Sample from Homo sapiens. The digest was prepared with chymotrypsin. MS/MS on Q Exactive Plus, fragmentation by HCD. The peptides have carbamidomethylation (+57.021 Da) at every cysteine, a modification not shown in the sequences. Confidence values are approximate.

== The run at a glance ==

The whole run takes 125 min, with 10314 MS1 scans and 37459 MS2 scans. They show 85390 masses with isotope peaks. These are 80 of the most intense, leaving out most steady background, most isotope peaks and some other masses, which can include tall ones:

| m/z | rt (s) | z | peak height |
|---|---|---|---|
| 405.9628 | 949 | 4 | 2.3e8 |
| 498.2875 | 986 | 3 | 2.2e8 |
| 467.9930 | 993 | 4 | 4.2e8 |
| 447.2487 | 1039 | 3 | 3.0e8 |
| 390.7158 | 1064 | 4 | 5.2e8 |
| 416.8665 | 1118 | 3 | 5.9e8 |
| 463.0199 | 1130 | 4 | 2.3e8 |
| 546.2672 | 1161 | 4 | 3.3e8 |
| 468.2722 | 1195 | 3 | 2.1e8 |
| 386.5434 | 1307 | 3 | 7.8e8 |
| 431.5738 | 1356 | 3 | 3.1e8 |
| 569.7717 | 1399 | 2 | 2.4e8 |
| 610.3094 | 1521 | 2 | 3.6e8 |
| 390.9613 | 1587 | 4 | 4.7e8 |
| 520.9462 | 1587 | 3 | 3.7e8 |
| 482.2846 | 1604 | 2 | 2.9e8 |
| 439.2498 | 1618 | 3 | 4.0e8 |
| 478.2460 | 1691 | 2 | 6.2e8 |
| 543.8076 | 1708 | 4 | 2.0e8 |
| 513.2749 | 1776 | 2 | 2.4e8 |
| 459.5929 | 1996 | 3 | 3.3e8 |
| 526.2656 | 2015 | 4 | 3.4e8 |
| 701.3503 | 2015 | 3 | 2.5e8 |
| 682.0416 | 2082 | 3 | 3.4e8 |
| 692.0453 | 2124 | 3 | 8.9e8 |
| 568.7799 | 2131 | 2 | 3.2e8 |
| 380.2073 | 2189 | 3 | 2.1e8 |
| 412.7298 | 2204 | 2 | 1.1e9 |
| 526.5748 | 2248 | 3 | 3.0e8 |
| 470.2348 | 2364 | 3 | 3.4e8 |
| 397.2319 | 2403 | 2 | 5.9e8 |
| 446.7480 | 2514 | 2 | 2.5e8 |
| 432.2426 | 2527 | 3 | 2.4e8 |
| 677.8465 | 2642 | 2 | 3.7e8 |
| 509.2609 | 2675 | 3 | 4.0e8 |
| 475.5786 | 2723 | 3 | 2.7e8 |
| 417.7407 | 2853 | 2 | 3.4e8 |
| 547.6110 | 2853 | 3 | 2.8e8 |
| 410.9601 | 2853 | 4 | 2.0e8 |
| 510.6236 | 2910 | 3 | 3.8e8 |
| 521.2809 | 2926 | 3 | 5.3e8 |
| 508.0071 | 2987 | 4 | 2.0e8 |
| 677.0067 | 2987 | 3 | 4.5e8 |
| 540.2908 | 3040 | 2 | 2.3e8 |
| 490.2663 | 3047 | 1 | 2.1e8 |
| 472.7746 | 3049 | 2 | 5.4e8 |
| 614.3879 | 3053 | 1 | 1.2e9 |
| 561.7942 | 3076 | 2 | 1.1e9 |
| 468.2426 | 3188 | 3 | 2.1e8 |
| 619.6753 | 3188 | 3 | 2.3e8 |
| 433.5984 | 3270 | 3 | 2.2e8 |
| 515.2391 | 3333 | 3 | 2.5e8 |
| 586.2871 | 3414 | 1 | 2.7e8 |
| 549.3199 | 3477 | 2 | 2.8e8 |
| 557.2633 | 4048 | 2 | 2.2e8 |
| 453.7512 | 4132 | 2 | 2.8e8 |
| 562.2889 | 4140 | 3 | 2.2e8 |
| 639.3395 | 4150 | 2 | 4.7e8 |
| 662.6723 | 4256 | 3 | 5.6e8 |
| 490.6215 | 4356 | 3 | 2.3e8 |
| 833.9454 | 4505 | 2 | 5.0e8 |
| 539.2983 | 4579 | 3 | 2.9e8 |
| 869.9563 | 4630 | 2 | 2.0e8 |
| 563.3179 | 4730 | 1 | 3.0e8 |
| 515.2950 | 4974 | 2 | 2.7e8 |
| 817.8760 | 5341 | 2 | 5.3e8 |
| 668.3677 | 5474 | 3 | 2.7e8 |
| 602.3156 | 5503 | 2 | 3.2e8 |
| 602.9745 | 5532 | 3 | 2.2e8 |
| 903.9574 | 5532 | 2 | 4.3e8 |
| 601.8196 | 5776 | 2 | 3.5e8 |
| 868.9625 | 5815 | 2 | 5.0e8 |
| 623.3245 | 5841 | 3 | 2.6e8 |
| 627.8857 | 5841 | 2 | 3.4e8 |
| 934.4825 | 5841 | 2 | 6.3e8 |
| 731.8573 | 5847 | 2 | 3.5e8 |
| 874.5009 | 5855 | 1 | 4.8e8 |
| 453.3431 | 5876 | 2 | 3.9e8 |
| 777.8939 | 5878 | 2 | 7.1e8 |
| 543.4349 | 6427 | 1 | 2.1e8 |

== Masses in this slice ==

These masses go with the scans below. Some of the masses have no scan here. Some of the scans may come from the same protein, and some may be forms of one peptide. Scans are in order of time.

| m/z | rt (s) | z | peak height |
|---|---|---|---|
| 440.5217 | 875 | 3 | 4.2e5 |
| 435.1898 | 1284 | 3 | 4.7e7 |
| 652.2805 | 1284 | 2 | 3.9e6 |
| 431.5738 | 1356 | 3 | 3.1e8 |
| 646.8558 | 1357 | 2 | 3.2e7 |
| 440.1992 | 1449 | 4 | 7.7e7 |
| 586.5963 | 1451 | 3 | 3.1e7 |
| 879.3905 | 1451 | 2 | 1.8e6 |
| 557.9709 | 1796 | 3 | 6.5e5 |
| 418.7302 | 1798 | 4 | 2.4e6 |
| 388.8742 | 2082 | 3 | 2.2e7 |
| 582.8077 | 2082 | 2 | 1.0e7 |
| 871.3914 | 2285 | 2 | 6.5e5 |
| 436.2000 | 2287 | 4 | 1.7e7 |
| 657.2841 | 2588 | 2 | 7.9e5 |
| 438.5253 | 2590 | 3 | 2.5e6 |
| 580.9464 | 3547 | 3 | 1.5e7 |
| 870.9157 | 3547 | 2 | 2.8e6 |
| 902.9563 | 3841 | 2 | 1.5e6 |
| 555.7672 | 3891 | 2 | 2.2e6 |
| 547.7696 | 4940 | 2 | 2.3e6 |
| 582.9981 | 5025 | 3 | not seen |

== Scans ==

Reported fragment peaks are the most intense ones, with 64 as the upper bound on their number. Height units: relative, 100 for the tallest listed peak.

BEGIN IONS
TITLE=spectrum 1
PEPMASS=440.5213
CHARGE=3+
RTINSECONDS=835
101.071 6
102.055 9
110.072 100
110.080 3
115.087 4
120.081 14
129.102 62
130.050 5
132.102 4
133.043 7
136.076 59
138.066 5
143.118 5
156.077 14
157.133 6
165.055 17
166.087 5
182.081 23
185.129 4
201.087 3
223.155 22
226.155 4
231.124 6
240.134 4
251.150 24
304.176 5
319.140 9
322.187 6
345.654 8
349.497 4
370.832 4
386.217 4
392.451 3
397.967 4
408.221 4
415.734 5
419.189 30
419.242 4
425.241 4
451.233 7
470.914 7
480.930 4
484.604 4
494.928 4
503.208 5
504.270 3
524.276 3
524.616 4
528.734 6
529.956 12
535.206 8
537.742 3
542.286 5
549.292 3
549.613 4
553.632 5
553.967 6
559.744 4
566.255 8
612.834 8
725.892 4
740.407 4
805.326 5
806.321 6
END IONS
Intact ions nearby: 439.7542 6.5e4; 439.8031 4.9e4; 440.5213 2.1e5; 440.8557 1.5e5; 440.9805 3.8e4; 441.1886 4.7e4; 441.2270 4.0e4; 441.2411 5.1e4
Fragment matches: 182.08 y(1) +Y, 319.14 y(2) +H, 535.21 y(8)(2+), 251.15 b(2) +HL, 322.19 b(3) +A, 451.23 b(4) +E, 566.26 b(5) +D, 805.33 y(6)-64, 503.21 y(8)-64(2+), 304.18 b(3)-18, 223.16 a(2), 419.19 prec-64(3+), 157.13 int(LA-28), 185.13 int(LA), 201.09 int(AE), 102.06 imm E, 110.07 imm H, 133.04 imm C(cam), 136.08 imm Y
First choice: HLAEDCM[Oxidation]KHY, near certain, 99%

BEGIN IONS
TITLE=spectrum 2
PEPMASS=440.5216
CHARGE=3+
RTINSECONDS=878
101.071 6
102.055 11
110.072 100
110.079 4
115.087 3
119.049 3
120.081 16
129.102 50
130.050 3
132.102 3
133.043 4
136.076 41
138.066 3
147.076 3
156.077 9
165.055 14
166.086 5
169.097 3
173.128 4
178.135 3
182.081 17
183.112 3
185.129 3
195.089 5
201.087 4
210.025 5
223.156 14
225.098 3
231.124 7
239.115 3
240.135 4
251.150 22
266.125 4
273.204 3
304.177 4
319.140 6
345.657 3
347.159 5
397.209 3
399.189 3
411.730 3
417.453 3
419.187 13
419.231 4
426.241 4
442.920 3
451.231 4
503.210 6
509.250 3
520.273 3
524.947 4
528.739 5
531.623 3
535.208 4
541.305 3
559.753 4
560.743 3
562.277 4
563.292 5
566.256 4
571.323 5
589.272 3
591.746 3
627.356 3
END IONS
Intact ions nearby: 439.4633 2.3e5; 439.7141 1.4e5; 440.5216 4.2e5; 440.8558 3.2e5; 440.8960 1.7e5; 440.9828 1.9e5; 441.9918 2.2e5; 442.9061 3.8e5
Same precursor as scan 1. Recurring here: scan 1's b(2), b(4), b(5), y(1), y(2) and y(8)(2+).
Fragment matches: 182.08 y(1) +Y, 319.14 y(2) +H, 535.21 y(8)(2+), 591.75 y(9)(2+) +L, 251.15 b(2) +HL, 451.23 b(4) +AE, 566.26 b(5) +D, 503.21 y(8)-64(2+), 559.75 y(9)-64(2+), 304.18 b(3)-18, 223.16 a(2), 419.19 prec-64(3+), 185.13 int(LA), 201.09 int(AE), 102.06 imm E, 110.07 imm H, 133.04 imm C(cam), 136.08 imm Y
First choice: HLAEDCM[Oxidation]KHY, near certain, 99%

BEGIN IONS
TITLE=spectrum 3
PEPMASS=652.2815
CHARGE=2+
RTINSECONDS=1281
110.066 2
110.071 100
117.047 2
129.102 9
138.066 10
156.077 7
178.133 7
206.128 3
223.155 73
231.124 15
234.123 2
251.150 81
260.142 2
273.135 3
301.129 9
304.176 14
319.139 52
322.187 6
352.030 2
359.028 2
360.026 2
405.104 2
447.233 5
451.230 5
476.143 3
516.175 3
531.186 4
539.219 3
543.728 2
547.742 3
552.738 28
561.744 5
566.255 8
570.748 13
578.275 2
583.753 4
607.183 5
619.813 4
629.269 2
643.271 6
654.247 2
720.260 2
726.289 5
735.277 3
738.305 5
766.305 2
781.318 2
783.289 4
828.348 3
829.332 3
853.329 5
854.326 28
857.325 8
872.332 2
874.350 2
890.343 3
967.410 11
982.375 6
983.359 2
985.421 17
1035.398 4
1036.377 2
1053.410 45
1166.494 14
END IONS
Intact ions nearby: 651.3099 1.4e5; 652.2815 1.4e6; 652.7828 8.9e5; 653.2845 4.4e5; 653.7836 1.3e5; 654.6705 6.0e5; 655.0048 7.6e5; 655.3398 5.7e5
Relative to scan 1, the neutral mass is about 15.99 Da lighter. Shared peaks include that scan's b(2), b(3), b(4), b(5) and y(2).
Fragment matches: 319.14 y(2) +HY, 447.23 y(3) +K, 578.28 y(4) +M, 738.31 y(5) +C, 853.33 y(6) +D, 982.38 y(7) +E, 1053.41 y(8) +A, 1166.49 y(9) +L, 583.75 y(9)(2+), 251.15 b(2) +HL, 322.19 b(3) +A, 451.23 b(4) +E, 566.26 b(5) +D, 726.29 b(6) +C, 857.33 b(7) +M, 985.42 b(8) +K, 561.74 b(9)(2+) +H, 301.13 y(2)-18, 1035.40 y(8)-18, 1036.38 y(8)-17, 304.18 b(3)-18, 967.41 b(8)-18, 552.74 b(9)-18(2+), 223.16 a(2), 829.33 a(7), 643.27 prec-18(2+), 260.14 int(MK), 405.10 int(EDC), 476.14 int(AEDC), 110.07 imm H
First choice: HLAEDCMKHY, near certain, 99%

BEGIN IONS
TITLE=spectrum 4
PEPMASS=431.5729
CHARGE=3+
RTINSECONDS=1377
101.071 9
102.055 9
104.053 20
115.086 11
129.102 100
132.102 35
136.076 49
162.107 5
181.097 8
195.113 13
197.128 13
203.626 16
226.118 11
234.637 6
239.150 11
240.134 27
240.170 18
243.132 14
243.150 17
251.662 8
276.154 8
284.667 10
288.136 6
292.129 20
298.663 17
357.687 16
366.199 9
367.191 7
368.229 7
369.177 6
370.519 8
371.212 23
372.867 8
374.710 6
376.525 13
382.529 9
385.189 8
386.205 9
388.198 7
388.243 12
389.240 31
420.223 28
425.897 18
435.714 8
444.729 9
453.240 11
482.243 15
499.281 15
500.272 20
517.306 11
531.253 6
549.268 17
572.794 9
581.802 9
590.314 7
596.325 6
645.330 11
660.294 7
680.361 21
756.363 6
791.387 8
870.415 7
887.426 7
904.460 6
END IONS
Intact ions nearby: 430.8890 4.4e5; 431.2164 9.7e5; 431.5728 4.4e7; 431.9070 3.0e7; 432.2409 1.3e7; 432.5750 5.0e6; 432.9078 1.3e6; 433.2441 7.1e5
Fragment matches: 132.10 y(1) +L, 389.24 y(3) +KE, 680.36 y(5) +YQ, 453.24 y(7)(2+) +PQ, 129.10 b(2)(2+) +KK, 388.24 b(3) +M, 243.15 b(4)(2+) +P, 243.13 y(2)-18, 500.27 y(4)-17, 791.39 y(6)-17, 444.73 y(7)-17(2+), 240.17 b(2)-17, 371.21 b(3)-17, 234.64 b(4)-17(2+), 596.33 b(5)-17, 298.66 b(5)-17(2+), 572.79 b(9)-17(2+), 425.90 prec-17(3+), 226.12 int(PQ), 292.13 int(QY), 386.21 int(QKE), 420.22 int(YQK), 549.27 int(YQKE), 101.07 imm Q, 102.06 imm E, 104.05 imm M, 136.08 imm Y
First choice: KKMPQYQKEL, near certain, 99%

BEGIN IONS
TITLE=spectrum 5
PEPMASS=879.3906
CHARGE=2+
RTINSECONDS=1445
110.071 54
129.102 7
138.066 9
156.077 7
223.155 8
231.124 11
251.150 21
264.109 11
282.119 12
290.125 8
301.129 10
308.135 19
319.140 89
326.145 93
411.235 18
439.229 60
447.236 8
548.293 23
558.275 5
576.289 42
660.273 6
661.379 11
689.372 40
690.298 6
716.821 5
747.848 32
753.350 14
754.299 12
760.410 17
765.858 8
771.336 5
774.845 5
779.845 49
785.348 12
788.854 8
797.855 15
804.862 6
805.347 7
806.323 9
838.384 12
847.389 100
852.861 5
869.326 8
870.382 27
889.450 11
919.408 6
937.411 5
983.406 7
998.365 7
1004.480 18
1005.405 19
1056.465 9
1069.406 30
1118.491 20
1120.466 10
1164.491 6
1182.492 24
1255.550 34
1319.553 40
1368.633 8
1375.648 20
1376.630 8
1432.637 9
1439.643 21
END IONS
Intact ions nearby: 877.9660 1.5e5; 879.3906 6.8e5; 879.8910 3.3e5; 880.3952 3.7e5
Relative to scan 2, this peptide measures about 438.22 Da heavier. Recurring here: that scan's y(2). Moved by the same mass: that scan's b(2) to 689.37 (b(6) here), b(4) to 889.45 (b(8) here), b(5) to 1004.48 (b(9) here).
Fragment matches: 319.14 y(2) +HY, 447.24 y(3) +K, 754.30 y(5) +CM[Oxidation], 869.33 y(6) +D, 998.37 y(7) +E, 1069.41 y(8) +A, 1182.49 y(9) +L, 1319.55 y(10) +H, 660.27 y(10)(2+), 1432.64 y(11) +L, 716.82 y(11)(2+), 785.35 y(12)(2+) +H, 326.15 b(3) +STH, 439.23 b(4) +L, 576.29 b(5) +H, 689.37 b(6) +L, 760.41 b(7) +A, 889.45 b(8) +E, 1004.48 b(9) +D, 1439.64 b(12) +CM[Oxidation]K, 788.85 b(13)(2+) +H, 301.13 y(2)-18, 690.30 y(5)-64, 1005.41 y(8)-64, 1118.49 y(9)-64, 1255.55 y(10)-64, 1368.63 y(11)-64, 753.35 y(12)-64(2+), 308.14 b(3)-18, 558.28 b(5)-18, 1375.65 b(12)-64, 779.85 b(13)-18(2+), 411.24 a(4), 548.29 a(5), 661.38 a(6), 847.39 prec-64(2+), 870.38 prec-18(2+), 223.16 int(HL-28), 251.15 int(HL), 110.07 imm H
First choice: STHLHLAEDCM[Oxidation]KHY, near certain, 99%

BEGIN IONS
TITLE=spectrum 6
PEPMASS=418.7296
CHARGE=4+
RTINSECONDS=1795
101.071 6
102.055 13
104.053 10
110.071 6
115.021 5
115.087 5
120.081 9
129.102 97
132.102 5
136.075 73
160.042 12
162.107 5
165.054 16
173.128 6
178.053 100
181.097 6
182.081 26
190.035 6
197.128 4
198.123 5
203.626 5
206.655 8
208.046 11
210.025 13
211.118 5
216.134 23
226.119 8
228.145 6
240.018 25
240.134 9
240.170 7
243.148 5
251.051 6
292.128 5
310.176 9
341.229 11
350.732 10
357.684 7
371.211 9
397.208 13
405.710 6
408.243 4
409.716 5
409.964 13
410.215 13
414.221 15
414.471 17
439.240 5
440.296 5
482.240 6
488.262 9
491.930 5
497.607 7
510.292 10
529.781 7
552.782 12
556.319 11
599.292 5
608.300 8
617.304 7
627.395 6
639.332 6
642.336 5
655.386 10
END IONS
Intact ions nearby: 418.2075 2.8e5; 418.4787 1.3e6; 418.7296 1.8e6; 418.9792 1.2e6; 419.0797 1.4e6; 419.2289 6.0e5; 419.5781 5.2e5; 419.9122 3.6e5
Fragment matches: 182.08 y(1) +Y, 310.18 y(2) +K, 397.21 y(3) +S, 510.29 y(4) +L, 639.33 y(5) +E, 529.78 y(8)(2+) +YQK, 642.34 y(10)(2+) +PQ, 129.10 b(2)(2+) +KK, 243.15 b(4)(2+) +MP, 439.24 y(7)-18(2+), 240.17 b(2)-17, 371.21 b(3)-17, 414.22 prec-17(4+), 101.07 imm Q, 102.06 imm E, 104.05 imm M, 136.08 imm Y, 414.47 prec-17(4+) M+1
First choice: KKMPQYQKELSKY via the M+1 peak, near certain, 99%

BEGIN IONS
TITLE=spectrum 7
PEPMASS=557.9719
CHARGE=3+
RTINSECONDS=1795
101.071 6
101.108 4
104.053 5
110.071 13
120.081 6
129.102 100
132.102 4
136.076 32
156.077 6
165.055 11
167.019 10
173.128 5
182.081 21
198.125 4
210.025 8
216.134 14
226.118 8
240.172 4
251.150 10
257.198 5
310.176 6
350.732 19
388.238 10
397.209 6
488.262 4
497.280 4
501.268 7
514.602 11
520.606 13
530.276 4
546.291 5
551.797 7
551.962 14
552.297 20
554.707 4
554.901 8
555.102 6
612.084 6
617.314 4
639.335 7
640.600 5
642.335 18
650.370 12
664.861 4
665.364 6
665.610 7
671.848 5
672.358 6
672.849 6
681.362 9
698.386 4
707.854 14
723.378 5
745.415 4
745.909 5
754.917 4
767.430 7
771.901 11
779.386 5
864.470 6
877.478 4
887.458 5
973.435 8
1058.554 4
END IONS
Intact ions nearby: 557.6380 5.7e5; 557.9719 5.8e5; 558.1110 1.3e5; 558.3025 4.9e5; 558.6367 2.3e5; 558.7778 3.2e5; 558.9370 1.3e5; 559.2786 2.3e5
Fragment matches: 182.08 y(1) +Y, 310.18 y(2) +K, 397.21 y(3) +S, 639.34 y(5) +EL, 767.43 y(6) +K, 1058.55 y(8) +YQ, 642.34 y(10)(2+) +PQ, 707.85 y(11)(2+) +M, 771.90 y(12)(2+) +K, 257.20 b(2) +KK, 129.10 b(2)(2+), 388.24 b(3) +M, 681.36 b(11)(2+), 745.42 b(12)(2+) +K, 877.48 y(7)-18, 240.17 b(2)-17, 672.36 b(11)-18(2+), 672.85 b(11)-17(2+), 101.11 a(1), 551.96 prec-17(3+), 198.13 int(PQ-28), 216.13 int(SK), 226.12 int(PQ), 101.07 imm Q, 104.05 imm M, 136.08 imm Y, 552.30 prec-17(3+) M+1
First choice: KKMPQYQKELSKY via the M+1 peak, near certain, 99%

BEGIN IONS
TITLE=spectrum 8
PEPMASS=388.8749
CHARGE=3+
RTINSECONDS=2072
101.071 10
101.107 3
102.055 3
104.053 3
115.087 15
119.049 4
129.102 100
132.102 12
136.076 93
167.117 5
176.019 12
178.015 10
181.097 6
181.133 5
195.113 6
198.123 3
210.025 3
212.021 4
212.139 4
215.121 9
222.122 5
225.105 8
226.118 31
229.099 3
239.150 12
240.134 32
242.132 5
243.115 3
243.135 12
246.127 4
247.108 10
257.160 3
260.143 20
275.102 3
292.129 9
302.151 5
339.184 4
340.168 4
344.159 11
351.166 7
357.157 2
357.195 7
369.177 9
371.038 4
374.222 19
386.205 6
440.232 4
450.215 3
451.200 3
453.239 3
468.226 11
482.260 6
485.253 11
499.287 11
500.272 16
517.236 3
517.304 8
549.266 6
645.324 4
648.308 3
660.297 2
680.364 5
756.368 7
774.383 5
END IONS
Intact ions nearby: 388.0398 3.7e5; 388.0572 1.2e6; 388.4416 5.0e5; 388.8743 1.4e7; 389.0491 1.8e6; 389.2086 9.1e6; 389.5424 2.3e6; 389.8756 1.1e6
Relative to scan 4, the neutral mass is about 128.09 Da lighter. Shared peaks include scan 4's y(1), y(5) and y(7)(2+). Moved by the same mass: that scan's b(3) to 260.14 (b(2) here).
Fragment matches: 132.10 y(1) +L, 680.36 y(5), 453.24 y(7)(2+) +PQ, 260.14 b(2) +KM, 357.20 b(3) +P, 485.25 b(4) +Q, 243.14 y(2)-18, 499.29 y(4)-18, 500.27 y(4)-17, 242.13 b(2)-18, 243.12 b(2)-17, 339.18 b(3)-18, 340.17 b(3)-17, 468.23 b(4)-17, 101.11 a(1), 357.16 int(MPQ), 386.21 int(QKE), 517.24 int(PQYQ), 549.27 int(YQKE), 101.07 imm Q, 102.06 imm E, 104.05 imm M, 136.08 imm Y
First choice: KMPQYQKEL, near certain, 99%

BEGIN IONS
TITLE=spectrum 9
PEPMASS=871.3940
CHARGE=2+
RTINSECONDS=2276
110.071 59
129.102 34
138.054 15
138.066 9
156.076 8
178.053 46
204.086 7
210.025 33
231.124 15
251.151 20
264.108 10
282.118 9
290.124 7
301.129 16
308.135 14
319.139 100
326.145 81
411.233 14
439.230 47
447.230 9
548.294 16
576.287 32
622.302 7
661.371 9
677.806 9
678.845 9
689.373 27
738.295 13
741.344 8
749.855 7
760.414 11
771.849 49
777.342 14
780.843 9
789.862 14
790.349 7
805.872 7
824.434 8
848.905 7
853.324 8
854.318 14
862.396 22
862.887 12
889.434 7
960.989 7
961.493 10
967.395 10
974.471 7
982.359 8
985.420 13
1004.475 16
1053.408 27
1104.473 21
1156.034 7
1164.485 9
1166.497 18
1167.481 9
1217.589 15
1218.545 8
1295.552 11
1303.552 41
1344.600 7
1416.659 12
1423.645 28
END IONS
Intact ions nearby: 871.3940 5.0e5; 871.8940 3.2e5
Compared with scan 5, this peptide measures about 15.99 Da lighter. The peaks in common include scan 5's b(3), b(4), b(5), b(6), b(7), b(9), y(2) and y(3). Shifted by that mass, divided by the ion's charge: scan 5's b(12) to 1423.65, b(13)(2+) to 780.84, y(5) to 738.30, y(6) to 853.32, y(7) to 982.36.
Fragment matches: 319.14 y(2) +HY, 447.23 y(3) +K, 738.30 y(5) +CM, 853.32 y(6) +D, 982.36 y(7) +E, 1053.41 y(8) +A, 1166.50 y(9) +L, 1303.55 y(10) +H, 777.34 y(12)(2+) +HL, 326.15 b(3) +STH, 439.23 b(4) +L, 576.29 b(5) +H, 689.37 b(6) +L, 760.41 b(7) +A, 1004.48 b(9) +ED, 1295.55 b(11) +CM, 1423.65 b(12) +K, 780.84 b(13)(2+) +H, 301.13 y(2)-18, 308.14 b(3)-18, 771.85 b(13)-18(2+), 411.23 a(4), 548.29 a(5), 862.40 prec-18(2+), 862.89 prec-17(2+), 251.15 int(HL), 110.07 imm H
First choice: STHLHLAEDCMKHY, near certain, 99%

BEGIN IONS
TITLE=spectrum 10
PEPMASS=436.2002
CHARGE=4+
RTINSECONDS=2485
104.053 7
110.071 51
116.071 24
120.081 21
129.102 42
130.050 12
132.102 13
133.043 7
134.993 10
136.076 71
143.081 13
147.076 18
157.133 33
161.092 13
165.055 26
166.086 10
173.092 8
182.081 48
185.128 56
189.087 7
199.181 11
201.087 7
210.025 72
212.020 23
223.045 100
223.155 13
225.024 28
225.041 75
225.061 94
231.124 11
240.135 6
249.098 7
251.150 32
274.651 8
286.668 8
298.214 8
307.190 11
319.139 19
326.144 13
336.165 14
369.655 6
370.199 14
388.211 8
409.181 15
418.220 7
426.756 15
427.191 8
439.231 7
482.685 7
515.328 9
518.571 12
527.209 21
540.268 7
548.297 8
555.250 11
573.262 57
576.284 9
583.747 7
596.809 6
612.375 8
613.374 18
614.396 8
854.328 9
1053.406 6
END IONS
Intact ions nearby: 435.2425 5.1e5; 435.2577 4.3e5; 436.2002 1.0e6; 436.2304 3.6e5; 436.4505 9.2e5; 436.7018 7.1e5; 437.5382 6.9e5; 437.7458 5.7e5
Same neutral mass as scan 9, at another charge, but 3 min later. The peaks in common include that scan's b(3), b(4), b(5), y(2) and y(8).
Fragment matches: 182.08 y(1) +Y, 319.14 y(2) +H, 369.66 y(5)(2+) +CMK, 1053.41 y(8) +AED, 527.21 y(8)(2+), 583.75 y(9)(2+) +L, 518.57 y(12)(3+) +HLH, 189.09 b(2) +ST, 326.14 b(3) +H, 439.23 b(4) +L, 576.28 b(5) +H, 482.69 y(7)-18(2+), 161.09 a(2), 548.30 a(5), 388.21 int(HLH), 104.05 imm M, 110.07 imm H, 133.04 imm C(cam), 136.08 imm Y
First choice: STHLHLAEDCMKHY, near certain, 99%

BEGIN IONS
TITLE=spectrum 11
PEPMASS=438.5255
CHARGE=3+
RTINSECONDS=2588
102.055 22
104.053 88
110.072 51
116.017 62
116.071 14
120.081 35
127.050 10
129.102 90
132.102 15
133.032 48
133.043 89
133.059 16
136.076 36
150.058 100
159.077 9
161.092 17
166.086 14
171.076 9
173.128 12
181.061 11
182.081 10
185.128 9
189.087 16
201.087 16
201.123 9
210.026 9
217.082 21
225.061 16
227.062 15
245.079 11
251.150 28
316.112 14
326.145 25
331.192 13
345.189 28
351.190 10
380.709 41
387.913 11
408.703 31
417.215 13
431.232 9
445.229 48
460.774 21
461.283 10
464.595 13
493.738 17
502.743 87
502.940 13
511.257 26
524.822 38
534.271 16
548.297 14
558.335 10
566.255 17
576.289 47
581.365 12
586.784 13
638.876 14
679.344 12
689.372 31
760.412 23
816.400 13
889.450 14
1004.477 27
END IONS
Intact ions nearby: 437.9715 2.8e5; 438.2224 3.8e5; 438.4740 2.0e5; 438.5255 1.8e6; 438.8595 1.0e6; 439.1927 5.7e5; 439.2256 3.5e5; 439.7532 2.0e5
Compared with scan 10, this peptide measures about 428.22 Da lighter. The peaks in common include that scan's b(2), b(3) and b(5).
Fragment matches: 150.06 y(1) +M, 189.09 b(2) +ST, 326.15 b(3) +H, 576.29 b(5) +LH, 689.37 b(6) +L, 345.19 b(6)(2+), 760.41 b(7) +A, 380.71 b(7)(2+), 889.45 b(8) +E, 445.23 b(8)(2+), 1004.48 b(9) +D, 502.74 b(9)(2+), 171.08 b(2)-18, 493.74 b(9)-18(2+), 161.09 a(2), 548.30 a(5), 185.13 int(LA), 201.09 int(AE), 217.08 int(ED-28), 245.08 int(ED), 251.15 int(HL), 316.11 int(AED), 102.06 imm E, 104.05 imm M, 110.07 imm H, 133.04 imm C(cam)
First choice: STHLHLAEDCM, near certain, 99%

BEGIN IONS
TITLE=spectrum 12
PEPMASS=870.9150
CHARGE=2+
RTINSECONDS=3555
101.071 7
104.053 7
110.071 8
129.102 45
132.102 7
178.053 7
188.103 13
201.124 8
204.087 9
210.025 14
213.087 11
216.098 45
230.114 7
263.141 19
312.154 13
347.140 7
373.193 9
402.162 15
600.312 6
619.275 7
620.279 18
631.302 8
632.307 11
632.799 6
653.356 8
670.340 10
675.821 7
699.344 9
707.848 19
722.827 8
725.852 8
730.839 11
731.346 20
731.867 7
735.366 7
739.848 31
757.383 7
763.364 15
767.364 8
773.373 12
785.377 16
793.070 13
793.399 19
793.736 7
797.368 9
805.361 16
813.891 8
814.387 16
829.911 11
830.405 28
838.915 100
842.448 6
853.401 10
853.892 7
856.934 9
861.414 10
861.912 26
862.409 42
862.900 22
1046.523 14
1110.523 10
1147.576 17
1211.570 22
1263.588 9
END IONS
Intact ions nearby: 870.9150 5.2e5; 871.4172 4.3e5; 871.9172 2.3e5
Fragment matches: 132.10 y(1) +L, 263.14 y(2) +M, 1110.52 y(9), 1211.57 y(10) +T, 670.34 y(11)(2+) +K, 763.36 y(13)(2+) +GE, 813.89 y(14)(2+) +T, 216.10 b(2) +NT, 402.16 b(4) +GE, 631.30 b(6) +KT, 1263.59 b(11), 632.31 b(11)(2+), 675.82 b(12)(2+) +S, 739.85 b(13)(2+) +Q, 805.36 b(14)(2+) +M, 1046.52 y(9)-64, 1147.58 y(10)-64, 725.85 y(12)-18(2+), 730.84 b(13)-18(2+), 731.35 b(13)-17(2+), 188.10 a(2), 838.92 prec-64(2+), 861.91 prec-18(2+), 862.41 prec-17(2+), 347.14 int(SQM), 101.07 imm Q, 104.05 imm M
First choice: NTGEKTTM[Oxidation]RDLSQML, near certain, 99%

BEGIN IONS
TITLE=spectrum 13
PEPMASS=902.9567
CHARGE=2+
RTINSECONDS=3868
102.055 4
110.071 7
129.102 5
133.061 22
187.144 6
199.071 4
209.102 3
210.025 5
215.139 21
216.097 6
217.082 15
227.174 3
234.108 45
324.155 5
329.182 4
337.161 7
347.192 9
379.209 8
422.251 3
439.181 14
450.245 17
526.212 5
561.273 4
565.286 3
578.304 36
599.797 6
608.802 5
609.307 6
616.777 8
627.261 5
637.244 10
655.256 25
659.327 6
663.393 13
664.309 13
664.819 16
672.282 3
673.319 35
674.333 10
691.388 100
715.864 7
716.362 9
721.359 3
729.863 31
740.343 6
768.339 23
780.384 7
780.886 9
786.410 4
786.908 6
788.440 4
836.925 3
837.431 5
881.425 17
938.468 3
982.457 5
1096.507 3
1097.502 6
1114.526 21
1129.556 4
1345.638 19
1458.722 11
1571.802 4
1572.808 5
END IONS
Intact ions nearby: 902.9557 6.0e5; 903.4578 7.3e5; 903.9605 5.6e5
Fragment matches: 133.06 y(1) +N, 234.11 y(2) +T, 347.19 y(3) +I, 1114.53 y(10), 379.21 b(3) +IQH, 450.25 b(4) +A, 578.30 b(5) +Q, 691.39 b(6) +I, 788.44 b(7) +P, 1129.56 b(10) +PED, 565.29 b(10)(2+), 608.80 b(11)(2+) +S, 1345.64 b(12) +E, 673.32 b(12)(2+), 1458.72 b(13) +I, 729.86 b(13)(2+), 1571.80 b(14) +I, 786.41 b(14)(2+), 836.93 b(15)(2+) +T, 216.10 y(2)-18, 217.08 y(2)-17, 329.18 y(3)-18, 659.33 y(6)-17, 1096.51 y(10)-18, 1097.50 y(10)-17, 561.27 b(5)-17, 599.80 b(11)-18(2+), 422.25 a(4), 663.39 a(6), 187.14 int(IT-28), 209.10 int(HA), 215.14 int(IT), 227.17 int(II), 324.16 int(PPE), 337.16 int(QHA), 439.18 int(PPED), 526.21 int(PPEDS), 655.26 int(PPEDSE), 102.06 imm E, 110.07 imm H, 609.31 b(11)(2+) M+1, 786.91 b(14)(2+) M+1, 837.43 b(15)(2+) M+1, 1572.81 b(14) M+1
First choice: IQHAQIPPEDSEIITN, near certain, 99%

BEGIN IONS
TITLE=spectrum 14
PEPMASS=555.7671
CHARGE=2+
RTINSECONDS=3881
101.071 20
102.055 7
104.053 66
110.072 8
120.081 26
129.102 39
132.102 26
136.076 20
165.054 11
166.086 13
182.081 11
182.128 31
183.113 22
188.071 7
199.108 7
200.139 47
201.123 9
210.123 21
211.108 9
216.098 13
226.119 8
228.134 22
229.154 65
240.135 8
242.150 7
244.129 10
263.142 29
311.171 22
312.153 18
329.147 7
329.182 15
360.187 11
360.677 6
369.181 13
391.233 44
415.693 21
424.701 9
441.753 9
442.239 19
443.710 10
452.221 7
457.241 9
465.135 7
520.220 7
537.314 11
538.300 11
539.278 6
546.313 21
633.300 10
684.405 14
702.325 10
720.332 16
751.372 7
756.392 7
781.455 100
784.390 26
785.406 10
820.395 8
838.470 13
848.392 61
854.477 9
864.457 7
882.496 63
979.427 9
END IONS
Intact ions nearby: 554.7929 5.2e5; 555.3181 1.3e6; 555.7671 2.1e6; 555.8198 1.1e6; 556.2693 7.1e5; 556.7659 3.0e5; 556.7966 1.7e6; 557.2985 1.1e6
Relative to scan 12, this peptide measures about 630.30 Da lighter. Recurring here: that scan's y(1) and y(2). Moved by the same mass, divided by the ion's charge: that scan's b(11) to 633.30 (b(5) here), b(12)(2+) to 360.68 (b(6)(2+) here), b(13)(2+) to 424.70 (b(7)(2+) here).
Fragment matches: 132.10 y(1) +L, 263.14 y(2) +M, 520.22 b(4), 633.30 b(5) +L, 720.33 b(6) +S, 360.68 b(6)(2+), 848.39 b(7) +Q, 424.70 b(7)(2+), 979.43 b(8) +M, 702.33 b(6)-18, 784.39 b(7)-64, 415.69 b(7)-18(2+), 820.40 a(7), 311.17 int(LSQ-18), 329.18 int(LSQ), 101.07 imm Q, 104.05 imm M
First choice: TM[Oxidation]RDLSQML, near certain, 99%

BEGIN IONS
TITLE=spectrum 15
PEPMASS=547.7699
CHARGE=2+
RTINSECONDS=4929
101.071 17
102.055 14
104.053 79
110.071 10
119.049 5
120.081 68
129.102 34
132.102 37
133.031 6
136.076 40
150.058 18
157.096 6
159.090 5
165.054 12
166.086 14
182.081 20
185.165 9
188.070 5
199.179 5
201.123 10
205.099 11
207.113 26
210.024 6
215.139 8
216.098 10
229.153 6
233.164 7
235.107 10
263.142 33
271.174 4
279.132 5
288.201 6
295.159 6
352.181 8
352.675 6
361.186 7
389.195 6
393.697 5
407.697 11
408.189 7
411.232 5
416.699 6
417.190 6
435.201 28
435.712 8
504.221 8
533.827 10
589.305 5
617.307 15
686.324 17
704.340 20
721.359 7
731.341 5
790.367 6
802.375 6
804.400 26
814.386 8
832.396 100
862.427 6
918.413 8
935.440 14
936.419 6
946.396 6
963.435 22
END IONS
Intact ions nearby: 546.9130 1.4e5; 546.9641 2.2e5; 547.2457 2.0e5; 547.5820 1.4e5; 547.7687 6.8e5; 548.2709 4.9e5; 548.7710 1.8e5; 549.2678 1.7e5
Compared with scan 14, the neutral mass is about 15.99 Da lighter. The peaks in common include that scan's y(1) and y(2). Moved by the same mass, divided by the ion's charge: that scan's b(4) to 504.22, b(5) to 617.31, b(6) to 704.34, b(6)(2+) to 352.68, b(7) to 832.40.
Fragment matches: 132.10 y(1) +L, 263.14 y(2) +M, 389.20 b(3) +TMR, 504.22 b(4) +D, 617.31 b(5) +L, 704.34 b(6) +S, 352.68 b(6)(2+), 832.40 b(7) +Q, 416.70 b(7)(2+), 963.44 b(8) +M, 686.32 b(6)-18, 814.39 b(7)-18, 407.70 b(7)-18(2+), 408.19 b(7)-17(2+), 205.10 a(2), 804.40 a(7), 935.44 a(8), 201.12 int(LS), 216.10 int(SQ), 101.07 imm Q, 104.05 imm M
First choice: TMRDLSQML, near certain, 99%

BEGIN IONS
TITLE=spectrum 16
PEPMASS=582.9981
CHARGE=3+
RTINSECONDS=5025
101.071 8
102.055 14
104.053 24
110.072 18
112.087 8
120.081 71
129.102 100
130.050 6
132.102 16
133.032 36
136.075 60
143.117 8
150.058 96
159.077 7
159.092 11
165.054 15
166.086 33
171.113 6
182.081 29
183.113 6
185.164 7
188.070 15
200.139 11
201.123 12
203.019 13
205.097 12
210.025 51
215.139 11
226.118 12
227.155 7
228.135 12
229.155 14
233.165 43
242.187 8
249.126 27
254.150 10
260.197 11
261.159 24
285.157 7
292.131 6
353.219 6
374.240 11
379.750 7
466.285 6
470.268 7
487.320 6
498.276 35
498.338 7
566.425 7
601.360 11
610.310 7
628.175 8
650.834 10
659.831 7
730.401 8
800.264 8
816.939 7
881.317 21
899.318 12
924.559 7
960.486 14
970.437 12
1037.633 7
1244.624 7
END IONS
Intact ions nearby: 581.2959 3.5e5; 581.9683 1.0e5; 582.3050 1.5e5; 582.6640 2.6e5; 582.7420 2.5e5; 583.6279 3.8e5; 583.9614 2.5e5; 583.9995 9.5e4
Fragment matches: 132.10 y(1) +L, 260.20 y(2) +K, 487.32 y(4) +LN, 601.36 y(5) +N, 730.40 y(6) +E, 960.49 y(8) +TE, 1244.62 y(11) +NGI, 816.94 y(14)(2+) +FLK, 261.16 b(2) +IF, 374.24 b(3) +L, 233.17 a(2), 470.27 int(NLNK), 102.06 imm E, 120.08 imm F
First choice: IFLKNGITEENLNKL via the M+1 peak, near certain, 99%

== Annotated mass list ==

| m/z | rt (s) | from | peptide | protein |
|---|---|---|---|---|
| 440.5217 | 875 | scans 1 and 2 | HLAEDCM[Oxidation]KHY | STXBP1 |
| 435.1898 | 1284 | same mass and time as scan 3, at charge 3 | HLAEDCMKHY | STXBP1 |
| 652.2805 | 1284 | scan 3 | HLAEDCMKHY | STXBP1 |
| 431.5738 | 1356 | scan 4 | KKMPQYQKEL | STXBP1 (or a close relative) |
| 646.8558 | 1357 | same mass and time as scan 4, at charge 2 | KKMPQYQKEL | STXBP1 (or a close relative) |
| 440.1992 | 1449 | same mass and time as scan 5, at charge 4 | STHLHLAEDCM[Oxidation]KHY | STXBP1 |
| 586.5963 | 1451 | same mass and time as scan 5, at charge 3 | STHLHLAEDCM[Oxidation]KHY | STXBP1 |
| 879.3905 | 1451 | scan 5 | STHLHLAEDCM[Oxidation]KHY | STXBP1 |
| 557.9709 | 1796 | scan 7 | KKMPQYQKELSKY via the M+1 peak | STXBP1 |
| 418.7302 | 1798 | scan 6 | KKMPQYQKELSKY via the M+1 peak | STXBP1 |
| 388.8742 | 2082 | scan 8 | KMPQYQKEL | STXBP1 (or a close relative) |
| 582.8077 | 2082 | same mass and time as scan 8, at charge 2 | KMPQYQKEL | STXBP1 (or a close relative) |
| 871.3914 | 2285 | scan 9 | STHLHLAEDCMKHY | STXBP1 |
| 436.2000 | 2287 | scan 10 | STHLHLAEDCMKHY | STXBP1 |
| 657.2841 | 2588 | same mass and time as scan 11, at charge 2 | STHLHLAEDCM | STXBP1 |
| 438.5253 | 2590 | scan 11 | STHLHLAEDCM | STXBP1 |
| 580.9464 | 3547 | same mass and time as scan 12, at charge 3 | NTGEKTTM[Oxidation]RDLSQML | STXBP1 |
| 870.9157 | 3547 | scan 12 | NTGEKTTM[Oxidation]RDLSQML | STXBP1 |
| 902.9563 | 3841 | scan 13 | IQHAQIPPEDSEIITN | STXBP1 |
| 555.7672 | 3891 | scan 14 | TM[Oxidation]RDLSQML | STXBP1 |
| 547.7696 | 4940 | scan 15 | TMRDLSQML | STXBP1 |
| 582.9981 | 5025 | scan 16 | IFLKNGITEENLNKL via the M+1 peak | STXBP1 |

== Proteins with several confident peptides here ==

- Scans 1, 2, 3, 4, 5, 6, 7, 8, 9, 10, 11, 12, 13, 14, 15 and 16: 10 peptides of Syntaxin-binding protein 1 (STXBP1, P61764). These scans cover residues 317-358 and 412-442 of its 594 residues. 2 of the peptides could also come from a close relative.